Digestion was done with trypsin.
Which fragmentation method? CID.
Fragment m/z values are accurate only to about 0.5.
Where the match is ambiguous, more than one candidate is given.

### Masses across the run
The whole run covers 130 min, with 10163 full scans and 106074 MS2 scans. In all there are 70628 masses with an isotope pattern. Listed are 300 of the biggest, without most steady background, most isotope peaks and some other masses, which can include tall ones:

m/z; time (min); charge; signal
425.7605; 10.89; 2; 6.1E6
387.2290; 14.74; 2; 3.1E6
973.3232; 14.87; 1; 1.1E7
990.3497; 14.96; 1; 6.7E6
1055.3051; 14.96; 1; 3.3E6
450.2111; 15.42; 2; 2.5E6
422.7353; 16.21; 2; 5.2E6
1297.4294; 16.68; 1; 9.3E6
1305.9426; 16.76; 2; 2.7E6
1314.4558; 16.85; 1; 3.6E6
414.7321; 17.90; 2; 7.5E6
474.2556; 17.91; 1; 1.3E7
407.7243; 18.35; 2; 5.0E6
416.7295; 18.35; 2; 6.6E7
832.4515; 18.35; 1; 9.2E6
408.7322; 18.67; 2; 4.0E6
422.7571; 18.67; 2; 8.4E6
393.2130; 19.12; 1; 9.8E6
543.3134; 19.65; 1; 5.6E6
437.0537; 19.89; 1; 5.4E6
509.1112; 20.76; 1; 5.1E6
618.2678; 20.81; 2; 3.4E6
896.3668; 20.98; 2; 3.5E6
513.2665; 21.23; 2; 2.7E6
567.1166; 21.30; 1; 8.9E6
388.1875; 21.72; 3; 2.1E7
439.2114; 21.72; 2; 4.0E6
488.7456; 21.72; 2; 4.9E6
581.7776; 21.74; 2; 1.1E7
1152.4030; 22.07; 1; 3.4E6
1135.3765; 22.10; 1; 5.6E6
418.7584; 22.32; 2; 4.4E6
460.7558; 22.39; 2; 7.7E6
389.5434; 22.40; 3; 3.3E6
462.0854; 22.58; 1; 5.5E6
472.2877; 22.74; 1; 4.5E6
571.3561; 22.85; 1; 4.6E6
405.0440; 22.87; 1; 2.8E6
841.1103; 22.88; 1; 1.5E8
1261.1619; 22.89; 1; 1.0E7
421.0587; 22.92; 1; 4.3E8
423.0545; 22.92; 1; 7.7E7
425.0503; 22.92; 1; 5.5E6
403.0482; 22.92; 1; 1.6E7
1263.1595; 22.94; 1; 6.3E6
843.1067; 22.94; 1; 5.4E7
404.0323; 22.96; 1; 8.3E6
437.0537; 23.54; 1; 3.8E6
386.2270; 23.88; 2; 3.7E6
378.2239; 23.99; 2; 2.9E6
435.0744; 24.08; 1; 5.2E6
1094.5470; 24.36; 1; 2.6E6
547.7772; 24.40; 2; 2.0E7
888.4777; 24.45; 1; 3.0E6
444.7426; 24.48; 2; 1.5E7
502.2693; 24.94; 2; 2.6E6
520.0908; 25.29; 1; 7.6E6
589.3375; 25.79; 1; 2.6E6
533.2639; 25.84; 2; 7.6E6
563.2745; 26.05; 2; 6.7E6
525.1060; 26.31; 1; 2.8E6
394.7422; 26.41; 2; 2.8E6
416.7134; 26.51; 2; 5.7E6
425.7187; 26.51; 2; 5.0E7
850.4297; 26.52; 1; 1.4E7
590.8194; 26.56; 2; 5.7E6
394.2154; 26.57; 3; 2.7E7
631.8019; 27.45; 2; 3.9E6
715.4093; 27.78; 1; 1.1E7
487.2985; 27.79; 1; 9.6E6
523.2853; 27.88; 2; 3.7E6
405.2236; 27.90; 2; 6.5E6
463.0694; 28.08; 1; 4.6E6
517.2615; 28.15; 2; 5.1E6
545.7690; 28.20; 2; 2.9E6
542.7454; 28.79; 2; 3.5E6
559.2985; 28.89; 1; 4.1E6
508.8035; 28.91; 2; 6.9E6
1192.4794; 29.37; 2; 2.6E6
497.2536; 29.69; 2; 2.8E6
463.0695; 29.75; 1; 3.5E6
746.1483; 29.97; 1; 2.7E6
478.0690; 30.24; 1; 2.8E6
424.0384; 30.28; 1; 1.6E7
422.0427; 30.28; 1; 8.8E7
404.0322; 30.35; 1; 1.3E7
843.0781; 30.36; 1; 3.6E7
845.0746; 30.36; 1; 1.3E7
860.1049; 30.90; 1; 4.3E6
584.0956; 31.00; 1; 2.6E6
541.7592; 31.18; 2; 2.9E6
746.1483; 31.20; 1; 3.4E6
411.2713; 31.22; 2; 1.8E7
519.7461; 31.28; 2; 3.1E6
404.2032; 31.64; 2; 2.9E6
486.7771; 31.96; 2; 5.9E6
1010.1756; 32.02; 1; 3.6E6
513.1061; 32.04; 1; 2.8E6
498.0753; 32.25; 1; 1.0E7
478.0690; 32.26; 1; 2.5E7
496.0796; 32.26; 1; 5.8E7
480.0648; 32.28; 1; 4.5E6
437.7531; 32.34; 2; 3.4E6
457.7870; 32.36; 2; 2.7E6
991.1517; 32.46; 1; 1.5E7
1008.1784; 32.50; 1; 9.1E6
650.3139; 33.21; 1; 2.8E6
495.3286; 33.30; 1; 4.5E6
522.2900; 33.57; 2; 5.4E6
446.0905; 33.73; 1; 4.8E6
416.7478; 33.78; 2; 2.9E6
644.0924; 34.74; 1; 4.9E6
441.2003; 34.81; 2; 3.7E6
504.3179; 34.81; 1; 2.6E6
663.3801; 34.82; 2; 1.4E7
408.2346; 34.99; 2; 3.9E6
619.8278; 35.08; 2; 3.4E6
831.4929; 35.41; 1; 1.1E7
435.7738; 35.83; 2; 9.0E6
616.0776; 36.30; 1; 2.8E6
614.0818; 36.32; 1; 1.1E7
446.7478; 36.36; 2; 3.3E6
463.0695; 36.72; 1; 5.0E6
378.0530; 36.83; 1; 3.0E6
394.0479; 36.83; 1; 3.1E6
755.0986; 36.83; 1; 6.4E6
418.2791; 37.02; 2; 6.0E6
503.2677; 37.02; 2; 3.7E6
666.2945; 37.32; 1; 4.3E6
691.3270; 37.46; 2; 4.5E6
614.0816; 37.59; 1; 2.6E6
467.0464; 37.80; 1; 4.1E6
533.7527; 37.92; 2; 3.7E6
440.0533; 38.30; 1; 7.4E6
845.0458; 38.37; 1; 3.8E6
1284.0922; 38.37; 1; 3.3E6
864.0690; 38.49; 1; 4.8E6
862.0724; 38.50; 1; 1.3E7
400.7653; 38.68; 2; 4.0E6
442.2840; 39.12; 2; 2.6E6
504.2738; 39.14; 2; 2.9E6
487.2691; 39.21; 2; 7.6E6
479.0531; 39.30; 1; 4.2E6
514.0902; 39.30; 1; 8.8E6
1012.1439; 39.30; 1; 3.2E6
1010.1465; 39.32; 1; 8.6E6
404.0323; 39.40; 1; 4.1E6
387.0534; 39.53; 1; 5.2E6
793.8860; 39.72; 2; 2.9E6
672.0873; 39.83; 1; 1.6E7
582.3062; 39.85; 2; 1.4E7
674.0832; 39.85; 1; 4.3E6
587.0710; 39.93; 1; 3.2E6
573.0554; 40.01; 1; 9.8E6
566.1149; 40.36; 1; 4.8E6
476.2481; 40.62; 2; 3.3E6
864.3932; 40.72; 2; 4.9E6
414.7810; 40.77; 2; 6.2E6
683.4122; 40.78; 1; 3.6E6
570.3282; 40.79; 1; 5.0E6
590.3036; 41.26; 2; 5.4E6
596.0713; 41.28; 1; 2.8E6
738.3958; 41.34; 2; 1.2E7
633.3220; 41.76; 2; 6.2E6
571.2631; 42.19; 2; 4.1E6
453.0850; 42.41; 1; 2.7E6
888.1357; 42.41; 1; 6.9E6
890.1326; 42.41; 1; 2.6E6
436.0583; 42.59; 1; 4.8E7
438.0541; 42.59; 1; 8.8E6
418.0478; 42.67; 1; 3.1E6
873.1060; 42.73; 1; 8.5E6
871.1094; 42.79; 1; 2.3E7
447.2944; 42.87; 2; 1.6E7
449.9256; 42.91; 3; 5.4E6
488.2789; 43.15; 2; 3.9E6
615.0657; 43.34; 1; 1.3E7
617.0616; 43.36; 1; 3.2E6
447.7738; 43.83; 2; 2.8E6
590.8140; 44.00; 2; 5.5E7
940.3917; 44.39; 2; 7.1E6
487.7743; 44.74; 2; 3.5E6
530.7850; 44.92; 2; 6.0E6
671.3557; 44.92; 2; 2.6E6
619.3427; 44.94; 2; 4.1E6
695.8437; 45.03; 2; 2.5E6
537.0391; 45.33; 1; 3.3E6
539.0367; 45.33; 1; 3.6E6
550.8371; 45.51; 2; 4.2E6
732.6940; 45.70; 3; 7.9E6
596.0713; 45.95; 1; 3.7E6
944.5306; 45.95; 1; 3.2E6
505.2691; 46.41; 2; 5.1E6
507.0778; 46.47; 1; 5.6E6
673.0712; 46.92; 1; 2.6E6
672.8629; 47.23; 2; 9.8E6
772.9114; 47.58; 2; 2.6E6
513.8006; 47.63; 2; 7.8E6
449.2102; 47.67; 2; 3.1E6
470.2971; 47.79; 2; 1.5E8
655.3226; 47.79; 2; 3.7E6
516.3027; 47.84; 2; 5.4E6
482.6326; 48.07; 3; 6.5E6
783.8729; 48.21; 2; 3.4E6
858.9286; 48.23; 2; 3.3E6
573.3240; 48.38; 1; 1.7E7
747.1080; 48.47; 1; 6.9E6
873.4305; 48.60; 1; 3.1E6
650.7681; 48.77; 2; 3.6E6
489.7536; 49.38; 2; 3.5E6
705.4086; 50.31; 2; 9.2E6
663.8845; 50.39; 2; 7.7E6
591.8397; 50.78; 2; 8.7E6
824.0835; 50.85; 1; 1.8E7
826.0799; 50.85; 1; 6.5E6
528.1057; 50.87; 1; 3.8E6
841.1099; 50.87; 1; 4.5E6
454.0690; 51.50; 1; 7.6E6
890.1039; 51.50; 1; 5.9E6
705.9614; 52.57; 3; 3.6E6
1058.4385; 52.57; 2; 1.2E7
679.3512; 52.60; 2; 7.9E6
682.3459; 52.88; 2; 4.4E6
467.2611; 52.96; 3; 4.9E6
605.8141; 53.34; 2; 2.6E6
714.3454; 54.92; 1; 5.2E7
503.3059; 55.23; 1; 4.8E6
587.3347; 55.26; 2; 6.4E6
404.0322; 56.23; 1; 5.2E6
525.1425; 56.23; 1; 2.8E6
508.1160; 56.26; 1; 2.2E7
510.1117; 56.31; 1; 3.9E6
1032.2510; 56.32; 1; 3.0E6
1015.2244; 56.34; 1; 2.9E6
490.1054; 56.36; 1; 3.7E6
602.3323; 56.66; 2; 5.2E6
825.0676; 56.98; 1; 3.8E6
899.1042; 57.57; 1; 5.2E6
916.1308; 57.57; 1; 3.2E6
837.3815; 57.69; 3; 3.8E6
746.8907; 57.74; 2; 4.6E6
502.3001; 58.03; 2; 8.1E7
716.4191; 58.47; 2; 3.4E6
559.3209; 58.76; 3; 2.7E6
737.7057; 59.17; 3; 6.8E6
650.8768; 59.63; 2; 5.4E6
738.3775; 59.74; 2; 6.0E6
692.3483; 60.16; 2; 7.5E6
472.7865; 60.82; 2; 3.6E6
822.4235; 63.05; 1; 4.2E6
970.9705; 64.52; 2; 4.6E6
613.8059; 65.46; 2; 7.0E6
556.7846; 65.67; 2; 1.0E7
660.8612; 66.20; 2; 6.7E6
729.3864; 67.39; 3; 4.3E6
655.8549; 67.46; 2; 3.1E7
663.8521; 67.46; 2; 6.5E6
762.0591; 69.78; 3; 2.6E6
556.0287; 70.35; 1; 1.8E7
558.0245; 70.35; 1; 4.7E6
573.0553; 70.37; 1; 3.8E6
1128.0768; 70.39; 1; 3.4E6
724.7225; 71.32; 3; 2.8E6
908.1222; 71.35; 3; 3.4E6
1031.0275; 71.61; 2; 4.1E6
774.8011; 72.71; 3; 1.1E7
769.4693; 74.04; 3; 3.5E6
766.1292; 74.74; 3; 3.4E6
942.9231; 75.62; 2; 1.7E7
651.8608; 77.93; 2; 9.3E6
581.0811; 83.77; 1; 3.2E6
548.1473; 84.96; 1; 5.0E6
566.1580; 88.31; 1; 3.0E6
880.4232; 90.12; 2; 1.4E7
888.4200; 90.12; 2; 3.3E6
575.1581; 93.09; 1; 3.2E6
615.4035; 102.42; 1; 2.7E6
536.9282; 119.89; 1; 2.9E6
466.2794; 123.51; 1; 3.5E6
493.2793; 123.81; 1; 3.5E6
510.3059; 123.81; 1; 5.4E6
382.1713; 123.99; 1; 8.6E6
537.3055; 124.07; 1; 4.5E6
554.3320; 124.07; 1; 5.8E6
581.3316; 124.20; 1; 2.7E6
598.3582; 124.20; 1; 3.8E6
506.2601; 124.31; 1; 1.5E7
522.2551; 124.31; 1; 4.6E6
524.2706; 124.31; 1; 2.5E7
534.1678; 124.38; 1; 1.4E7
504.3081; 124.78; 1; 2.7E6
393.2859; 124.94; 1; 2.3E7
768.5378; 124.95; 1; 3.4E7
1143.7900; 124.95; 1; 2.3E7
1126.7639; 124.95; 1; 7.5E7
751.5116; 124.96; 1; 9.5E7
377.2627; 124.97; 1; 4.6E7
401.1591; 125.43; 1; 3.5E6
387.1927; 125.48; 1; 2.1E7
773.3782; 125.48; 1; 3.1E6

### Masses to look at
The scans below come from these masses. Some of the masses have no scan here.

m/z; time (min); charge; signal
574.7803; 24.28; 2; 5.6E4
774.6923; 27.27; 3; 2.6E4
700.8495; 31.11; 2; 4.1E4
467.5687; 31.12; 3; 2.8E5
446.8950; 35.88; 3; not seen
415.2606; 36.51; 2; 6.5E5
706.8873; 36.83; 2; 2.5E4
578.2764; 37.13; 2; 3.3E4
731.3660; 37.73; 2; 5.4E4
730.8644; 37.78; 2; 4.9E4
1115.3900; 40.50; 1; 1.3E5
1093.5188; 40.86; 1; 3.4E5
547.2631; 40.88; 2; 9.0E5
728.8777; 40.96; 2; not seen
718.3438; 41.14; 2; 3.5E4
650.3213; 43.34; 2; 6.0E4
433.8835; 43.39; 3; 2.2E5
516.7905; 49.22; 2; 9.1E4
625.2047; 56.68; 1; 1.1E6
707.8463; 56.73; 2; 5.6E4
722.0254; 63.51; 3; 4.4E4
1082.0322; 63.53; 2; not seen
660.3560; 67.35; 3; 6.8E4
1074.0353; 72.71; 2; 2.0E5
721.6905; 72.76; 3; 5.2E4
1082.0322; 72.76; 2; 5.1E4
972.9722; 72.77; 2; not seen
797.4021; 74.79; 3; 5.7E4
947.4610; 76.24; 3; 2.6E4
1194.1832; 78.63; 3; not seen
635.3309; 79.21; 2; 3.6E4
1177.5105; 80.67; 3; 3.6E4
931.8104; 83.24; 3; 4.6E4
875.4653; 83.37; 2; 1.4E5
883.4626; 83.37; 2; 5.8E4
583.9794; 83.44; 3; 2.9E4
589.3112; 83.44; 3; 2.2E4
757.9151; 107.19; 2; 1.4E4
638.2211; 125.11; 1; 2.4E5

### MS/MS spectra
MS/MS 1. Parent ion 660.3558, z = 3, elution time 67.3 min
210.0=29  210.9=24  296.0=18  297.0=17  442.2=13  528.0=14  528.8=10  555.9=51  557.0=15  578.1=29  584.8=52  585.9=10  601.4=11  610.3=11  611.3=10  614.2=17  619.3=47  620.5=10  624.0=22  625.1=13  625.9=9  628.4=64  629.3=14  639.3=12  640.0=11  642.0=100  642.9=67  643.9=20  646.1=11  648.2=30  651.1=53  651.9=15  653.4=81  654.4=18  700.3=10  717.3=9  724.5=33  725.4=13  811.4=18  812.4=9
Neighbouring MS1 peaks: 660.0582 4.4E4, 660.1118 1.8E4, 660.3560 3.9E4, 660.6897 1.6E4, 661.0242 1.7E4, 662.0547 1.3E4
Assignment: NAETAAAAAAAAALSAPPAAVAK, strong, 90%
Marked peaks: 653.4 y7; 628.4 b15++; 584.8 b14++; 619.3 b15-H2O++; 724.5 y8; 811.4 y9; 654.4 y7 isotope; 442.2 y5-NH3; 725.4 y8 isotope; 700.3 b8; 812.4 y9 isotope

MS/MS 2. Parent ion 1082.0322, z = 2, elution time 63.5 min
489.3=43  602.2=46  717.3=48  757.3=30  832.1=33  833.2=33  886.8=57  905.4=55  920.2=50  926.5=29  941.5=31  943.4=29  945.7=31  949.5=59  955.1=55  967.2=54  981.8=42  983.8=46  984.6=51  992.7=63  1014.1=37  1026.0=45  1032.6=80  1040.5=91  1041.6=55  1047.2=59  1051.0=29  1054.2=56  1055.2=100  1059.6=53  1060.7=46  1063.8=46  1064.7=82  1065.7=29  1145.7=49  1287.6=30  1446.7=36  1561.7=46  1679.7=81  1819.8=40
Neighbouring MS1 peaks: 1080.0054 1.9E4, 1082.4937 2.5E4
Assignment: EAAVISM(ox)GTEVNDLDLSNIR, strong, 90%
Marked peaks: 1679.7 y15; 1059.6 y9; 717.3 y6; 1561.7 b15; 602.2 y5; 489.3 y4; 1446.7 b14; 757.3 b8-H2O; 1287.6 y11

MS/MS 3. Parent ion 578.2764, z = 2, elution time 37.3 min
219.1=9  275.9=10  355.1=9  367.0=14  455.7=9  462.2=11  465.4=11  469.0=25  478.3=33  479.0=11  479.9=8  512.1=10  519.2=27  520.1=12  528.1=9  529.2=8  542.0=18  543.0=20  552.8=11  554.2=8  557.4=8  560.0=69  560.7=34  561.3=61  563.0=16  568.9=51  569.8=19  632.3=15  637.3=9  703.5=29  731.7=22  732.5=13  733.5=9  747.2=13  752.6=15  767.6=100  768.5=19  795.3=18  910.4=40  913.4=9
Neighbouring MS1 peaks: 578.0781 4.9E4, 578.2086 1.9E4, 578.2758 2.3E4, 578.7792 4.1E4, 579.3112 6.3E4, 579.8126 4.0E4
Assignment: SLC(cam)YLGGETR, strong, 95%
Marked peaks: 568.9 parent-H2O++; 478.3 y8++; 519.2 y5; 795.3 y7; 632.3 y6; 520.1 y5 isotope; 462.2 y4; 275.9 y2; 637.3 b5

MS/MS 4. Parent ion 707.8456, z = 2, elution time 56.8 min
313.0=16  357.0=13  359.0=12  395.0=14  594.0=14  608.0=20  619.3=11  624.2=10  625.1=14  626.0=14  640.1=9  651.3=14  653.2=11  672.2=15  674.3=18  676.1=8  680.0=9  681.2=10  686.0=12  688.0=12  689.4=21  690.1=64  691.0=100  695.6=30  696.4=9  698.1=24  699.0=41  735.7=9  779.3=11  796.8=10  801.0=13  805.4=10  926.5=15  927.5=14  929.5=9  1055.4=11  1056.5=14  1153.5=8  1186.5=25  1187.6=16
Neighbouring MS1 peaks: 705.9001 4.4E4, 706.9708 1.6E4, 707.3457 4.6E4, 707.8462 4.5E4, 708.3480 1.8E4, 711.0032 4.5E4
Assignment: INMEFQNYINK at M+1, very strong, 99%
Marked peaks: 1186.5 y9; 698.1 parent-H2O++; 1187.6 y9 isotope; 926.5 y7; 651.3 y5; 594.0 y9++; 359.0 b3; 1055.4 y8; 779.3 y6; 1153.5 b9

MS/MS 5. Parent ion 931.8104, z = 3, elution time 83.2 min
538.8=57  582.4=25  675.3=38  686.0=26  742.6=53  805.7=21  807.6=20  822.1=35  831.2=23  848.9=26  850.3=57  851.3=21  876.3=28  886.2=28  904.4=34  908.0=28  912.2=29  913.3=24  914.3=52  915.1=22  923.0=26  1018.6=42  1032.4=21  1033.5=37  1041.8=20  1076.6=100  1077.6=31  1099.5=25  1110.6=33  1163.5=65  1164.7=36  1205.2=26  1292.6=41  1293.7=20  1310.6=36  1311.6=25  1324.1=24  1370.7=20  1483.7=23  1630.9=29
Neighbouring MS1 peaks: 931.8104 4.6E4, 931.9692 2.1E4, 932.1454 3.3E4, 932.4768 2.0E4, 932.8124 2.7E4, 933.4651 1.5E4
Assignment: LSALPVDSEGSSNLLFSPEYIDVNVK, strong, 90%
Marked peaks: 1076.6 y9; 1163.5 y10; 538.8 y9++; 850.3 y7; 742.6 b15++; 1310.6 y11; 1164.7 y10 isotope; 1110.6 b21++; 1077.6 y9 isotope; 1630.9 b16; 908.0 b18++; 686.0 b14++; 1205.2 y22++; 582.4 y10++; 1311.6 y11 isotope; 1324.1 b25++; 1483.7 b15; 851.3 y7 isotope; 1370.7 b14

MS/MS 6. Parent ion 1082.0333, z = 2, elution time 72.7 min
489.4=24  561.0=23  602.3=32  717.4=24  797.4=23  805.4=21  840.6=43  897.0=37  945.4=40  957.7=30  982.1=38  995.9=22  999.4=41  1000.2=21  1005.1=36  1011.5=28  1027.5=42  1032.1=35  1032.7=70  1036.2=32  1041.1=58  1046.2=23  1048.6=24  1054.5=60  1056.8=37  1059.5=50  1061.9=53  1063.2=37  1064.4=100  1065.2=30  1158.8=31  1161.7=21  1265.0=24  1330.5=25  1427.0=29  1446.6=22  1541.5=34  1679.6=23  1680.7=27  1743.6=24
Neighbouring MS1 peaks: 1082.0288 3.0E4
Same precursor as scan 2, but 9 min later. The peaks in common include that scan's b14, y4, y5, y6, y9 and y15.
Assignment: EAAVISM(ox)GTEVNDLDLSNIR, strong, 90%
Marked peaks: 1059.5 y9; 840.6 y15++; 945.4 y8; 982.1 y18++; 897.0 y16++; 602.3 y5; 1158.8 y10; 1680.7 y15 isotope; 1743.6 b17-H2O; 489.4 y4; 717.4 y6; 1679.6 y15; 1446.6 b14

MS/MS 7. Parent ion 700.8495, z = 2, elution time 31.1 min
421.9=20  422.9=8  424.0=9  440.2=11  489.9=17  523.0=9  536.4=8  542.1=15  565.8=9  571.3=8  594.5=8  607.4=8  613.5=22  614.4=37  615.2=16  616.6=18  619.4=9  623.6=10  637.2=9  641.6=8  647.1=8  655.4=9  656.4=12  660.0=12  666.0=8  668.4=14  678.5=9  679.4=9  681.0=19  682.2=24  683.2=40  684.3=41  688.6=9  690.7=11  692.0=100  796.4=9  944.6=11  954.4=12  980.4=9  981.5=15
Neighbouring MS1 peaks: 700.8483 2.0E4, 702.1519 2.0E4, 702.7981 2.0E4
Assignment: LGFEGTQEVQHR, very strong, 99%
Marked peaks: 692.0 parent-H2O++; 668.4 y5; 954.4 y8; 440.2 y3; 796.4 y6

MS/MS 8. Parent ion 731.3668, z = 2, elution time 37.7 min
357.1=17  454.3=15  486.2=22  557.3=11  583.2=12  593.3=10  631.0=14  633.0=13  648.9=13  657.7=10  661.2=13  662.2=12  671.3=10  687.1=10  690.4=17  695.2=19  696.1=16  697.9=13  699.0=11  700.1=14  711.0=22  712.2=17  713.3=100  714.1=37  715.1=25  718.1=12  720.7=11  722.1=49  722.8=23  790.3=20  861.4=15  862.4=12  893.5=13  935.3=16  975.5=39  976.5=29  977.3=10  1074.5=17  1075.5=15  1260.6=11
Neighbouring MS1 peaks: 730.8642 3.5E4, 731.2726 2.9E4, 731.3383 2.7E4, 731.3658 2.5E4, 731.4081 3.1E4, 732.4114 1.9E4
Assignment: SLGEVNAENDVVSK at M+1, very strong, 99%
Marked peaks: 722.1 parent-H2O++; 975.5 y9; 976.5 y9 isotope; 486.2 b5; 790.3 y7; 1074.5 y10; 861.4 y8; 631.0 y12++; 661.2 y6; 583.2 b6-NH3; 1260.6 y12; 671.3 b7

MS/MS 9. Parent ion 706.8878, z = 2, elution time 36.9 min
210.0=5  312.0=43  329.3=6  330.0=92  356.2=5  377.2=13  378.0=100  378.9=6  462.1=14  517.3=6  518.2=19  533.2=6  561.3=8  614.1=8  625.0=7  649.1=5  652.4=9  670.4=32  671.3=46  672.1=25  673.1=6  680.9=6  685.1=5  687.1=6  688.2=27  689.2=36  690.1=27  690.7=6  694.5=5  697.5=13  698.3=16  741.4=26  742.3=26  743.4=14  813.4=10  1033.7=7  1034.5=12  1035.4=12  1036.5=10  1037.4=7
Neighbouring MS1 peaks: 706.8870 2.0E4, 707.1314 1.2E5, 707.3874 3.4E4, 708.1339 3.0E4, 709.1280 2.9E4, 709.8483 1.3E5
Assignment: TAAAAAAAAAPLSQAR at M+1, weak, 50% or anything else, weak, 50%
Marked peaks: 671.3 y6; 670.4 b9; 741.4 b10; 697.5 parent-H2O++; 813.4 y8; 652.4 b9-H2O; 356.2 y3-H2O

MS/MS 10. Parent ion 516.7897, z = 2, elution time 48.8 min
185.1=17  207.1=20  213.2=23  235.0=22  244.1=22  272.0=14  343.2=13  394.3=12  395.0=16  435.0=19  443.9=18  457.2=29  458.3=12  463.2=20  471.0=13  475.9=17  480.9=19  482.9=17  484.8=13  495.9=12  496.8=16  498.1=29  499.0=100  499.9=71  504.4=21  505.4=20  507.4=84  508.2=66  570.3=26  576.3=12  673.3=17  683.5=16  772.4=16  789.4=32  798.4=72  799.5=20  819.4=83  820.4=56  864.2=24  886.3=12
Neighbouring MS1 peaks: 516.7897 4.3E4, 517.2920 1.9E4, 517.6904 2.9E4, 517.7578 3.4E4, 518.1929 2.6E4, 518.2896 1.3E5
Assignment: YADLLNVPK, very strong, 99%
Marked peaks: 507.4 parent-H2O++; 798.4 y7; 789.4 b7; 457.2 y4; 570.3 y5; 235.0 b2; 244.1 y2; 207.1 a2; 799.5 y7 isotope; 463.2 b4; 673.3 b6-NH3; 772.4 b7-NH3; 683.5 y6; 343.2 y3; 576.3 b5; 886.3 b8

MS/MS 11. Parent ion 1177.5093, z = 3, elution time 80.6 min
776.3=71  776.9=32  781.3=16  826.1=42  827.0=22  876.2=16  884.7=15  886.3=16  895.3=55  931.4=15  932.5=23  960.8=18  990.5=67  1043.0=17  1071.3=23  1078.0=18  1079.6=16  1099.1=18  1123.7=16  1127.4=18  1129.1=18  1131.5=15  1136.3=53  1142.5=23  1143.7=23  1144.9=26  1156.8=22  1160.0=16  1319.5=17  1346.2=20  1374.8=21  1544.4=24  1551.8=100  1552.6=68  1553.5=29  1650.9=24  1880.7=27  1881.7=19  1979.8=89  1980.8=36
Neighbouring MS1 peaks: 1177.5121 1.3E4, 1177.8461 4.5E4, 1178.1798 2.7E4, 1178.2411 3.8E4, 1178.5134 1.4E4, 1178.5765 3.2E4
Assignment: LPAETGQDDDTGYDEC(cam)IVPSDMNLITDQDFR, weak, 60% or anything else, weak, 40%
Marked peaks: 1551.8 y13; 1979.8 b18; 776.3 y13++; 1552.6 y13 isotope; 990.5 b18++; 826.1 y14++; 1980.8 b18 isotope; 1880.7 b17; 1650.9 y14; 1143.7 b11; 1881.7 b17 isotope; 1319.5 b24++; 781.3 y6; 884.7 b16++

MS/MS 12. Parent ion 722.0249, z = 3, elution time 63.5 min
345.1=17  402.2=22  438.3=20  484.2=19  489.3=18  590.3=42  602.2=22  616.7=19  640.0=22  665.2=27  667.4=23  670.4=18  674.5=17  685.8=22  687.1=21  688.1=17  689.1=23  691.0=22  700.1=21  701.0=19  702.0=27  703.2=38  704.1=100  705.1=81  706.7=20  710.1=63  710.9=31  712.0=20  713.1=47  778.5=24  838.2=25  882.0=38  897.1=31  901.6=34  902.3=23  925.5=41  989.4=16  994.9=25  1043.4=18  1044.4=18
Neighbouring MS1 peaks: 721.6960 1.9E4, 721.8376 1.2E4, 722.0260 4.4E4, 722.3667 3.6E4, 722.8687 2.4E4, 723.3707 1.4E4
Assignment: EAAVISM(ox)GTEVNDLDLSNIR at M+1, moderate, 75% or anything else, very weak, 25%
Marked peaks: 897.1 y16++; 838.2 b16++; 994.9 b19++; 667.4 b13++; 402.2 y3; 602.2 y5; 484.2 b5; 489.3 y4

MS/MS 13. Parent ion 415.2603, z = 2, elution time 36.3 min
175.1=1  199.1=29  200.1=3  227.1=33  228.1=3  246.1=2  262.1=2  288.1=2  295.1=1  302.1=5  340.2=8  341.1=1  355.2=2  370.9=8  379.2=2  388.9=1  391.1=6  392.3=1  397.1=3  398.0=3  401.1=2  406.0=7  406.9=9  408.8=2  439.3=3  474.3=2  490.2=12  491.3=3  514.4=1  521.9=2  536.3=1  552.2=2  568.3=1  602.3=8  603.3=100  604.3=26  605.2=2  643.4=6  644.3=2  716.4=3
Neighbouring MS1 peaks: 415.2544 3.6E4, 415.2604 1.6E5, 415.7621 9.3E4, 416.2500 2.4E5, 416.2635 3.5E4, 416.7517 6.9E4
Assignment: LILVESR, weak, 60% or ILLVESR, very weak, 30%
I/L variants: identical fragment masses.
Marked peaks, assuming the first: 603.3 y5; 227.1 b2; 199.1 a2; 604.3 y5 isotope; 490.2 y4; 340.2 b3; 391.1 y3; 302.1 y5++; 716.4 y6; 439.3 b4; 491.3 y4 isotope; 262.1 y2; 392.3 y3 isotope

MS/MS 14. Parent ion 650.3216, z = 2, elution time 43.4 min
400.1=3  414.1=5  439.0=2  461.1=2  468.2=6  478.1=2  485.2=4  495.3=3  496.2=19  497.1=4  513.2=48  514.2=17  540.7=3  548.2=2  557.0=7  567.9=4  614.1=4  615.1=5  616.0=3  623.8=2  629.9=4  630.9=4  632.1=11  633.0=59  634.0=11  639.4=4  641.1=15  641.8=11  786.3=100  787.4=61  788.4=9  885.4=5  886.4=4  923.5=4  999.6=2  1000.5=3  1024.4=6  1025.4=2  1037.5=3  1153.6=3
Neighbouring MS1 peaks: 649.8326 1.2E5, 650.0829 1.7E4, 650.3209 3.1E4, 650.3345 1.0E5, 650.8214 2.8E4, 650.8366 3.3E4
Assignment: FQTHFSEYIK, very strong, 99%
Marked peaks: 786.3 y6; 787.4 y6 isotope; 513.2 y8++; 496.2 b4-H2O; 641.1 parent-H2O++; 1024.4 y8; 639.4 y5; 923.5 y7; 1153.6 b9; 1025.4 y8 isotope

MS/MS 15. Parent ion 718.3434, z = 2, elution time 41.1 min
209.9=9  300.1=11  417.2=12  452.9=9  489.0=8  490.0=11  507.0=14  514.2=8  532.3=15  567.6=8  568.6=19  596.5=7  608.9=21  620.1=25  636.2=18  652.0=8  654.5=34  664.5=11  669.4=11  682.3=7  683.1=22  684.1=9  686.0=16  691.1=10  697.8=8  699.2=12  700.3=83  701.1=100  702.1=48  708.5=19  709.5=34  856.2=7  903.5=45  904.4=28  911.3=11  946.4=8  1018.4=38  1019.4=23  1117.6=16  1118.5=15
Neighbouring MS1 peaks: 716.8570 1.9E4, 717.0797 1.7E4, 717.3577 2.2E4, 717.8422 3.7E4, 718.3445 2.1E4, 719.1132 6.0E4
Assignment: MSVVDPDVDAGTTK at M+1, strong, 90%
Marked peaks: 903.5 y9; 1018.4 y10; 904.4 y9 isotope; 1019.4 y10 isotope; 608.9 y12++; 1117.6 y11; 532.3 b5; 417.2 b4; 300.1 b3-H2O; 514.2 b5-H2O

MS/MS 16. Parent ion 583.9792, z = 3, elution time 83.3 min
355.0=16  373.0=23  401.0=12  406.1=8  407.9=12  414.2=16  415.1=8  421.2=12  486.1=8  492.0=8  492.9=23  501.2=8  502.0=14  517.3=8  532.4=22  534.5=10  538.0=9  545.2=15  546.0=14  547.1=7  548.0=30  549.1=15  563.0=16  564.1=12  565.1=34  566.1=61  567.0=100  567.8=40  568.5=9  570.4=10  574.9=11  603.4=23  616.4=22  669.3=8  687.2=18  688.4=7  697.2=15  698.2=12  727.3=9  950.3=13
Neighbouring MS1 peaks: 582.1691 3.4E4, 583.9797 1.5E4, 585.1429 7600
Assignment: FIFDQDIAIAAMGPIK, strong, 90%
Marked peaks: 603.4 b11++; 492.9 y10++; 616.4 y6; 532.4 b9++; 687.2 y7; 414.2 y4; 697.2 b13++; 545.2 y5; 950.3 b8; 669.3 y7-H2O or b12++

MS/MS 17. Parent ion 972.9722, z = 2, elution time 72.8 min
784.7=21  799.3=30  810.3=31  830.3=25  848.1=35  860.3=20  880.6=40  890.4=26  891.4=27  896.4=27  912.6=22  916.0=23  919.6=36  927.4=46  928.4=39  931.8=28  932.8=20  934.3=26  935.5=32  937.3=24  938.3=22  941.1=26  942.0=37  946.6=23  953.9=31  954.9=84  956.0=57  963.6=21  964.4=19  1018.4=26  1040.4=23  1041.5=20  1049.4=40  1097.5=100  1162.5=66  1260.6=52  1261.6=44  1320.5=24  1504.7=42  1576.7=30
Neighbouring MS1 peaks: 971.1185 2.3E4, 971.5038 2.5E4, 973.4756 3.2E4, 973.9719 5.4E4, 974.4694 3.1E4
Assignment: GQALADEYGIQFFEASAK, strong, 90%
Marked peaks: 1097.5 y10; 1260.6 y11; 927.4 y8; 1261.6 y11 isotope; 1504.7 y13; 880.6 y16++; 799.3 y7; 1018.4 b10; 830.3 b8-H2O; 1040.4 y9

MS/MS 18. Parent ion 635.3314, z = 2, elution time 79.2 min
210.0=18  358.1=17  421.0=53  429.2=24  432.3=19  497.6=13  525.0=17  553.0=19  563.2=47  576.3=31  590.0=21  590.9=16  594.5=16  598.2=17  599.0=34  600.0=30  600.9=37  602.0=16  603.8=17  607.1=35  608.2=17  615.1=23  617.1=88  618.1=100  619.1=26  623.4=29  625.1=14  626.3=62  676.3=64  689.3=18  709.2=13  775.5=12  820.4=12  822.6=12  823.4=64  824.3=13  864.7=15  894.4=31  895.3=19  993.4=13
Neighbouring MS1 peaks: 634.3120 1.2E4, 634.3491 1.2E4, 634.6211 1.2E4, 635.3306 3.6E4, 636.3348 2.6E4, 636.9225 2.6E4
Assignment: EFVAFLMDGLK, very strong, 99%
Marked peaks: 676.3 y6; 823.4 y7; 626.3 parent-H2O++; 563.2 y5; 576.3 b5-H2O; 894.4 y8; 429.2 b4-H2O; 895.3 y8 isotope; 432.3 y4; 689.3 b6-H2O; 358.1 b3-H2O; 993.4 y9; 824.3 y7 isotope; 820.4 b7-H2O

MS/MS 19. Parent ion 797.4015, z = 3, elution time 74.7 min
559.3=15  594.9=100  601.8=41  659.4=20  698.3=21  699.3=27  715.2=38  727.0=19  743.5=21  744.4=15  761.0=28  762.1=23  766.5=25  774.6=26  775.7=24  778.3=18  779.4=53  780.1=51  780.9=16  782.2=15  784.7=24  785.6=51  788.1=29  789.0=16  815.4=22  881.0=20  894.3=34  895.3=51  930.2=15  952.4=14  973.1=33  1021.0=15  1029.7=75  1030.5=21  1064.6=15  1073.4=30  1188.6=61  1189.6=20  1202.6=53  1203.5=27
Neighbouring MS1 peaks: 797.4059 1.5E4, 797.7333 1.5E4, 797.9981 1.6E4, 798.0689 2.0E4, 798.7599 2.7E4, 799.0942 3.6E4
Assignment: RVEAM(ox)IEDLEPFEGQALLDAK, strong, 90%
Marked peaks: 594.9 y11++; 1029.7 b18++; 1188.6 y11; 1202.6 b10; 779.4 b13-H2O++; 601.8 b10++; 894.3 y16++; 973.1 b17++; 1073.4 b9; 1203.5 b10 isotope; 699.3 b6-NH3; 815.4 y8; 698.3 b6-H2O; 1189.6 y11 isotope; 881.0 b15++; 659.4 y12++; 559.3 y5

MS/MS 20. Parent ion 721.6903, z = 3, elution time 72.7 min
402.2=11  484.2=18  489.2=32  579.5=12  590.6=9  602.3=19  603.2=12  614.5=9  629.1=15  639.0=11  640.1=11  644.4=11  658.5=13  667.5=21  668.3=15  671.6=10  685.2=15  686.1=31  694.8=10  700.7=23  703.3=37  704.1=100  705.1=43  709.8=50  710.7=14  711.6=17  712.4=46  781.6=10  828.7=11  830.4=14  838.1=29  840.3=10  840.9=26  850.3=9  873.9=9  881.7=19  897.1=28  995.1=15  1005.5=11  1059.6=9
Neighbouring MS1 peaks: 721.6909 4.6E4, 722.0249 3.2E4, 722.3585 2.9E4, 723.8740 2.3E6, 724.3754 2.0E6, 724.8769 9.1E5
The same neutral mass as scan 2, at another charge, but 9 min later. Recurring here: scan 2's y4, y5 and y9.
Assignment: EAAVISM(ox)GTEVNDLDLSNIR, very strong, 99%
Marked peaks: 489.2 y4; 838.1 b16++; 897.1 y16++; 840.9 y15++; 667.5 b13++; 881.7 b17++; 602.3 y5; 484.2 b5; 995.1 b19++; 830.4 y7; 644.4 y11++; 402.2 y3; 1005.5 b10; 694.8 y12++; 781.6 b15++; 1059.6 y9

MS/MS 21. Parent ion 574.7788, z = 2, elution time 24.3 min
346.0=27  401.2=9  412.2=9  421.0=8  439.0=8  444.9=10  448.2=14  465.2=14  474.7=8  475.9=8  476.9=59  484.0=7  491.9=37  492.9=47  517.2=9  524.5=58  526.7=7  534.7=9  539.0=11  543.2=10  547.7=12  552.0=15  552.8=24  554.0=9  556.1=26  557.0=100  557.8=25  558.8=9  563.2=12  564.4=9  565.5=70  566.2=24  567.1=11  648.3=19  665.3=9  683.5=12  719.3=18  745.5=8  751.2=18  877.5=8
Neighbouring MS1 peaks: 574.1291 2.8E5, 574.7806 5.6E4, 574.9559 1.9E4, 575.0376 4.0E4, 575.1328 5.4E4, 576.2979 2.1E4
Assignment: EAAGTASLSDAR, strong, 90%
Marked peaks: 565.5 parent-H2O++; 648.3 y6; 719.3 y7; 448.2 y4; 543.2 y5-H2O; 412.2 b5-H2O; 474.7 y10++; 877.5 y9; 439.0 y9++

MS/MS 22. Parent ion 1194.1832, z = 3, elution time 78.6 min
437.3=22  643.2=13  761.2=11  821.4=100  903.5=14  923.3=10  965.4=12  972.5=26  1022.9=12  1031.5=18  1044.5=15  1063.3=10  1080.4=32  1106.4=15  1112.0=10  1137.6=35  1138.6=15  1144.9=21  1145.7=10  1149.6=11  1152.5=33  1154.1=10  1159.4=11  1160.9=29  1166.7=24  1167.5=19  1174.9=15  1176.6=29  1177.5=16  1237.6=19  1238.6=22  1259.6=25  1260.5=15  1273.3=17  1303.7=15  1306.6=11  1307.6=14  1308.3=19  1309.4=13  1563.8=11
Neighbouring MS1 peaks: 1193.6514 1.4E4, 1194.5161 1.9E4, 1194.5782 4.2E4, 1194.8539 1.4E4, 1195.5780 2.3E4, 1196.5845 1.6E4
Assignment: GGGGMSAFDALAAAEDPDQDEDEAPASTAASELEAGR at M+1, strong, 90%
Marked peaks: 1137.6 y22++; 1080.4 y21++; 1160.9 b24++; 1259.6 y13; 1237.6 y24++; 1031.5 y20++; 1273.3 y25++; 1260.5 y13 isotope; 1106.4 b13; 903.5 y9; 1159.4 b14-H2O; 1306.6 b15; 761.2 y7

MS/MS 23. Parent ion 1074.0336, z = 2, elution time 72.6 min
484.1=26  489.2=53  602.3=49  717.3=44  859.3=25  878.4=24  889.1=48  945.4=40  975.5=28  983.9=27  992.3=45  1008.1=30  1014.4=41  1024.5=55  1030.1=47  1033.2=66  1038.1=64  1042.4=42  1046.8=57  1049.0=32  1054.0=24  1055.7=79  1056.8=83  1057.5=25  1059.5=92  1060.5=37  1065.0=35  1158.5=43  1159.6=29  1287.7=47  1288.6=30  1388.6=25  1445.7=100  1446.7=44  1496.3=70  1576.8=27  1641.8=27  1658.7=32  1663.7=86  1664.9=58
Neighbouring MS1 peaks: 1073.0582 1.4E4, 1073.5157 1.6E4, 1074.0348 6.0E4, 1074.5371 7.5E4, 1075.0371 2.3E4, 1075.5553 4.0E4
Against scan 20, the neutral mass is about 16.00 Da lighter. Recurring here: that scan's b5, y4, y5 and y9. Shifted by that mass, divided by the ion's charge: scan 20's y16++ to 889.1.
Assignment: EAAVISMGTEVNDLDLSNIR, very strong, 99%
Marked peaks: 1445.7 y13; 1059.5 y9; 1663.7 y15; 1664.9 y15 isotope; 489.2 y4; 602.3 y5; 889.1 y16++; 1287.7 y11; 717.3 y6; 1446.7 y13 isotope; 1158.5 y10; 945.4 y8; 1060.5 y9 isotope; 1065.0 parent-H2O++; 1658.7 b16; 1288.6 y11 isotope; 1159.6 y10 isotope; 1641.8 b16-NH3; 1576.8 y14; 484.1 b5; 1388.6 y12

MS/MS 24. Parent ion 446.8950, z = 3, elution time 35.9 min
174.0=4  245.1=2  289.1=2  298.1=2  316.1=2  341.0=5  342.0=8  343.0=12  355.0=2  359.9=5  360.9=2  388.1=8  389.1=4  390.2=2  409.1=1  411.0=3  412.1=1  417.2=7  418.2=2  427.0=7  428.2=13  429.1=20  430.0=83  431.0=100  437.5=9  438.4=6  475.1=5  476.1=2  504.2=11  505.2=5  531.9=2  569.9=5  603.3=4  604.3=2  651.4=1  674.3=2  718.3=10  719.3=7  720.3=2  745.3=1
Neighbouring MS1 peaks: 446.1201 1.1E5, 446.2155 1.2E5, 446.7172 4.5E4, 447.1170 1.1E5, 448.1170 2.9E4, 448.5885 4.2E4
Assignment: no peptide assigned

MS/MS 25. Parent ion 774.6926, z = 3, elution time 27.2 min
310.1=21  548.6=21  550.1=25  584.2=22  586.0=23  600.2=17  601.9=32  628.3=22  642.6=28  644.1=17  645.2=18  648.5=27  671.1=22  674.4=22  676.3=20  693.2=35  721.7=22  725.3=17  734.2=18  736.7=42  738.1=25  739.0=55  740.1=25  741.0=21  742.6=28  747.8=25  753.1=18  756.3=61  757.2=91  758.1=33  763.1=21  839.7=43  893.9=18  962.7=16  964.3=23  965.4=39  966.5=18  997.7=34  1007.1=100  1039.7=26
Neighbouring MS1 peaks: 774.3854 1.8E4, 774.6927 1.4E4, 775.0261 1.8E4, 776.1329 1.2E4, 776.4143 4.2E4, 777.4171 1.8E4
Assignment: YSEHQPIGTAAQGGGADEKDYK, strong, 90%
Marked peaks: 1007.1 b20++; 839.7 y17++; 648.5 y19+++; 1039.7 y10; 584.2 y11++; 671.1 b13++; 628.3 b5-NH3; 310.1 y2; 734.2 y15++; 645.2 b5; 725.3 b6-NH3 or y15-H2O++

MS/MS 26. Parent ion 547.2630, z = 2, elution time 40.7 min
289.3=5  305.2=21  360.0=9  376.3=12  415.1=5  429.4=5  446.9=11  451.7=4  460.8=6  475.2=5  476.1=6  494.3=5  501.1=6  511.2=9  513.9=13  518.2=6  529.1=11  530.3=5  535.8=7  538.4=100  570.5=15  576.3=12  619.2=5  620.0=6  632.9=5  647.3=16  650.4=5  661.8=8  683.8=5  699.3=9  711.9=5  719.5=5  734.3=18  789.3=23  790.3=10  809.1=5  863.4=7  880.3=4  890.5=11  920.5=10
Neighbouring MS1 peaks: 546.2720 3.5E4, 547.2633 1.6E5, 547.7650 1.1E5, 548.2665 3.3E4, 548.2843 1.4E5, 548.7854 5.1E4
Assignment: (ac)-MDASATVATGK, very strong, 99%
Marked peaks: 538.4 parent-H2O++; 789.3 b8; 305.2 y3; 734.3 y8; 647.3 y7; 576.3 y6; 376.3 y4; 890.5 b9; 446.9 b4; 790.3 b8 isotope; 920.5 y10; 360.0 b3; 460.8 y10++; 518.2 b5; 619.2 b6; 475.2 y5

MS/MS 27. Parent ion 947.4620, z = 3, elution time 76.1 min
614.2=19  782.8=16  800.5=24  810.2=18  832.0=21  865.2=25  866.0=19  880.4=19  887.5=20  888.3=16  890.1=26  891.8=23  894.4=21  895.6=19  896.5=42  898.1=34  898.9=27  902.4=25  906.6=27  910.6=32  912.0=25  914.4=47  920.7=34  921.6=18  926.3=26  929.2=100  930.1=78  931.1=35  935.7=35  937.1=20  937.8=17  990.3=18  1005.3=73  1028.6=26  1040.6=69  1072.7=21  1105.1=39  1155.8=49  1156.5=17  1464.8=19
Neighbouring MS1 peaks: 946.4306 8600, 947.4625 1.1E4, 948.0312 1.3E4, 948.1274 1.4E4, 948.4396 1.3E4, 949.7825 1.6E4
Assignment: (ac)-MEEVTEAVNNLTIGEGAAATAGAEGHKK, weak, 60% or anything else, weak, 40%
Marked peaks: 1005.3 y21++; 1040.6 y22++; 1155.8 y24++; 1105.1 y23++; 898.1 y9 or y19++; 865.2 b16++; 891.8 b17-H2O++; 832.0 b7

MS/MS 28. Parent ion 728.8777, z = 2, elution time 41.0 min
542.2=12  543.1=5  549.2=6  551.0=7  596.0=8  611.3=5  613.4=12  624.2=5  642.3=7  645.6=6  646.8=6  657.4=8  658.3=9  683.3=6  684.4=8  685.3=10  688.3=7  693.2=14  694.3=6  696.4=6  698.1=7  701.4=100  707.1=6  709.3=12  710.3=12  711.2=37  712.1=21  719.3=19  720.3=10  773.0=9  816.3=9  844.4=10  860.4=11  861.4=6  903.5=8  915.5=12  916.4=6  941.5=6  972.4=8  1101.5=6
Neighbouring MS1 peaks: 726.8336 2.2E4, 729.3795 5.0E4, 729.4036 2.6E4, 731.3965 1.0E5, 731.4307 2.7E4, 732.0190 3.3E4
Assignment: GMEVVGAEAAPAQVK, weak, 45% or anything else, weak, 55%
Marked peaks: 542.2 y5; 613.4 y6; 915.5 b10; 844.4 b9; 684.4 y7; 941.5 y10; 916.4 b10 isotope; 543.1 y5 isotope

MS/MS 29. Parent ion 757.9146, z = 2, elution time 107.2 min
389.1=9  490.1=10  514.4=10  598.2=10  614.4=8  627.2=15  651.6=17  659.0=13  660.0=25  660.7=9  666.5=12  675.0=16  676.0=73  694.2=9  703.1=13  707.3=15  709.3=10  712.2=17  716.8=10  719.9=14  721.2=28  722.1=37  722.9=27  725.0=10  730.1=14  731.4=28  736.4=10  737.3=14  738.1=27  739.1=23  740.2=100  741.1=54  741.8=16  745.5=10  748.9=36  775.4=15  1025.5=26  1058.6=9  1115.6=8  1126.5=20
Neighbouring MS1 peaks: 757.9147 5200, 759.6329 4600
Assignment: (ac)-MILGGLIDGLTGANK, very strong, 99%
Marked peaks: 740.2 b7; 741.1 b7 isotope; 748.9 parent-H2O++; 1025.5 b10; 1126.5 b11; 627.2 b6; 775.4 y8; 514.4 b5; 490.1 y5; 389.1 y4; 1058.6 y11; 1115.6 y12

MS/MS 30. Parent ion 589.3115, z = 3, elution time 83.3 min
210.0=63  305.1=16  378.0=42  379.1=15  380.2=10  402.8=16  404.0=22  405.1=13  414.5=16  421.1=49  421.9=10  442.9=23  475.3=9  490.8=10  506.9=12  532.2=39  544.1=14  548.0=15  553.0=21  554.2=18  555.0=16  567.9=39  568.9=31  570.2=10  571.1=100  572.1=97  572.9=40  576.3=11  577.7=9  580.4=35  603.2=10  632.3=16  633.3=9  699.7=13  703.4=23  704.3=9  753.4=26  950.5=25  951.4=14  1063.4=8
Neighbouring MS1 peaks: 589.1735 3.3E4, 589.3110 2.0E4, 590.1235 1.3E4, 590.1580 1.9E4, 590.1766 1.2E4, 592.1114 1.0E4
Relative to scan 16, the neutral mass is about 16.00 Da heavier. Shared peaks include scan 16's b8, b9++, b11++ and y4. Moved by the same mass: that scan's y6 to 632.3, y7 to 703.4.
Assignment: FIFDQDIAIAAM(ox)GPIK, strong, 90%
Marked peaks: 567.9 b10++; 532.2 b9++; 753.4 y14++; 950.5 b8; 703.4 y7; 632.3 y6; 414.5 y4; 951.4 b8 isotope; 603.2 b11++; 704.3 y7 isotope; 1063.4 b9

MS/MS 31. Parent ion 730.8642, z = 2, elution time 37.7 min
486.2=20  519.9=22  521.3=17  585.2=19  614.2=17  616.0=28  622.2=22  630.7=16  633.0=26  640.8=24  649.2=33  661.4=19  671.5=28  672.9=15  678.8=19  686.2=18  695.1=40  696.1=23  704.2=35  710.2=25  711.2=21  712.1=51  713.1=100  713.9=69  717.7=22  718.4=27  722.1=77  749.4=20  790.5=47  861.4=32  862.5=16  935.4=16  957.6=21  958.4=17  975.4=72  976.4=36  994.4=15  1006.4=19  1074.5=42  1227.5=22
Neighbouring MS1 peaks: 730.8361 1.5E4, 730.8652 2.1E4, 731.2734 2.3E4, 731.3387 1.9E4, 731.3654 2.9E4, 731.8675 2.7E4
Assignment: SLGEVNAENDVVSK, very strong, 99%
Marked peaks: 722.1 parent-H2O++; 975.4 y9; 790.5 y7; 1074.5 y10; 976.4 y9 isotope; 861.4 y8; 1227.5 b12; 486.2 b5; 661.4 y6; 630.7 y12++; 862.5 y8 isotope

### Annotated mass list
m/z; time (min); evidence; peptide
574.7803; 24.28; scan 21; EAAGTASLSDAR
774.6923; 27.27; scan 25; YSEHQPIGTAAQGGGADEKDYK
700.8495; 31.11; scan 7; LGFEGTQEVQHR
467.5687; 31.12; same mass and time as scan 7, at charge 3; LGFEGTQEVQHR
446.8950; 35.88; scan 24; no label
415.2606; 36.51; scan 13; LILVESR (I or L uncertain)
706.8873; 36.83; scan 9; TAAAAAAAAAPLSQAR at M+1 (only a guess)
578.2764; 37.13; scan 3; SLC(cam)YLGGETR
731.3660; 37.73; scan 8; SLGEVNAENDVVSK at M+1
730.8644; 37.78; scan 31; SLGEVNAENDVVSK
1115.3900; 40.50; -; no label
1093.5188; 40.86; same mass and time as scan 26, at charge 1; (ac)-MDASATVATGK
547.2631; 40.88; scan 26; (ac)-MDASATVATGK
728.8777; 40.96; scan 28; GMEVVGAEAAPAQVK (only a guess)
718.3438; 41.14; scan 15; MSVVDPDVDAGTTK at M+1
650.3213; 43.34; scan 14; FQTHFSEYIK
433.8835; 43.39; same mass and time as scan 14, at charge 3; FQTHFSEYIK
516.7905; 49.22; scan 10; YADLLNVPK
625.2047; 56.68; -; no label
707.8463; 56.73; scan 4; INMEFQNYINK at M+1
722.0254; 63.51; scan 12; EAAVISM(ox)GTEVNDLDLSNIR at M+1 (uncertain)
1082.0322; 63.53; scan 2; EAAVISM(ox)GTEVNDLDLSNIR
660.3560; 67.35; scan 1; NAETAAAAAAAAALSAPPAAVAK
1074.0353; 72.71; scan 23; EAAVISMGTEVNDLDLSNIR
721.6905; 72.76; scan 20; EAAVISM(ox)GTEVNDLDLSNIR
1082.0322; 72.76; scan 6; EAAVISM(ox)GTEVNDLDLSNIR
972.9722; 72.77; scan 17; GQALADEYGIQFFEASAK
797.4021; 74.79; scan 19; RVEAM(ox)IEDLEPFEGQALLDAK
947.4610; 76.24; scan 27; (ac)-MEEVTEAVNNLTIGEGAAATAGAEGHKK (uncertain)
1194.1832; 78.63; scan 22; GGGGMSAFDALAAAEDPDQDEDEAPASTAASELEAGR at M+1
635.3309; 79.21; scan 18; EFVAFLMDGLK
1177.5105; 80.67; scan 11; LPAETGQDDDTGYDEC(cam)IVPSDMNLITDQDFR (uncertain)
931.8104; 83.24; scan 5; LSALPVDSEGSSNLLFSPEYIDVNVK
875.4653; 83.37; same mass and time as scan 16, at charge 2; FIFDQDIAIAAMGPIK
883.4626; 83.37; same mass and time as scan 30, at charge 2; FIFDQDIAIAAM(ox)GPIK
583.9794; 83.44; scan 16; FIFDQDIAIAAMGPIK
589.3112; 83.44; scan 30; FIFDQDIAIAAM(ox)GPIK
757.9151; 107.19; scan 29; (ac)-MILGGLIDGLTGANK
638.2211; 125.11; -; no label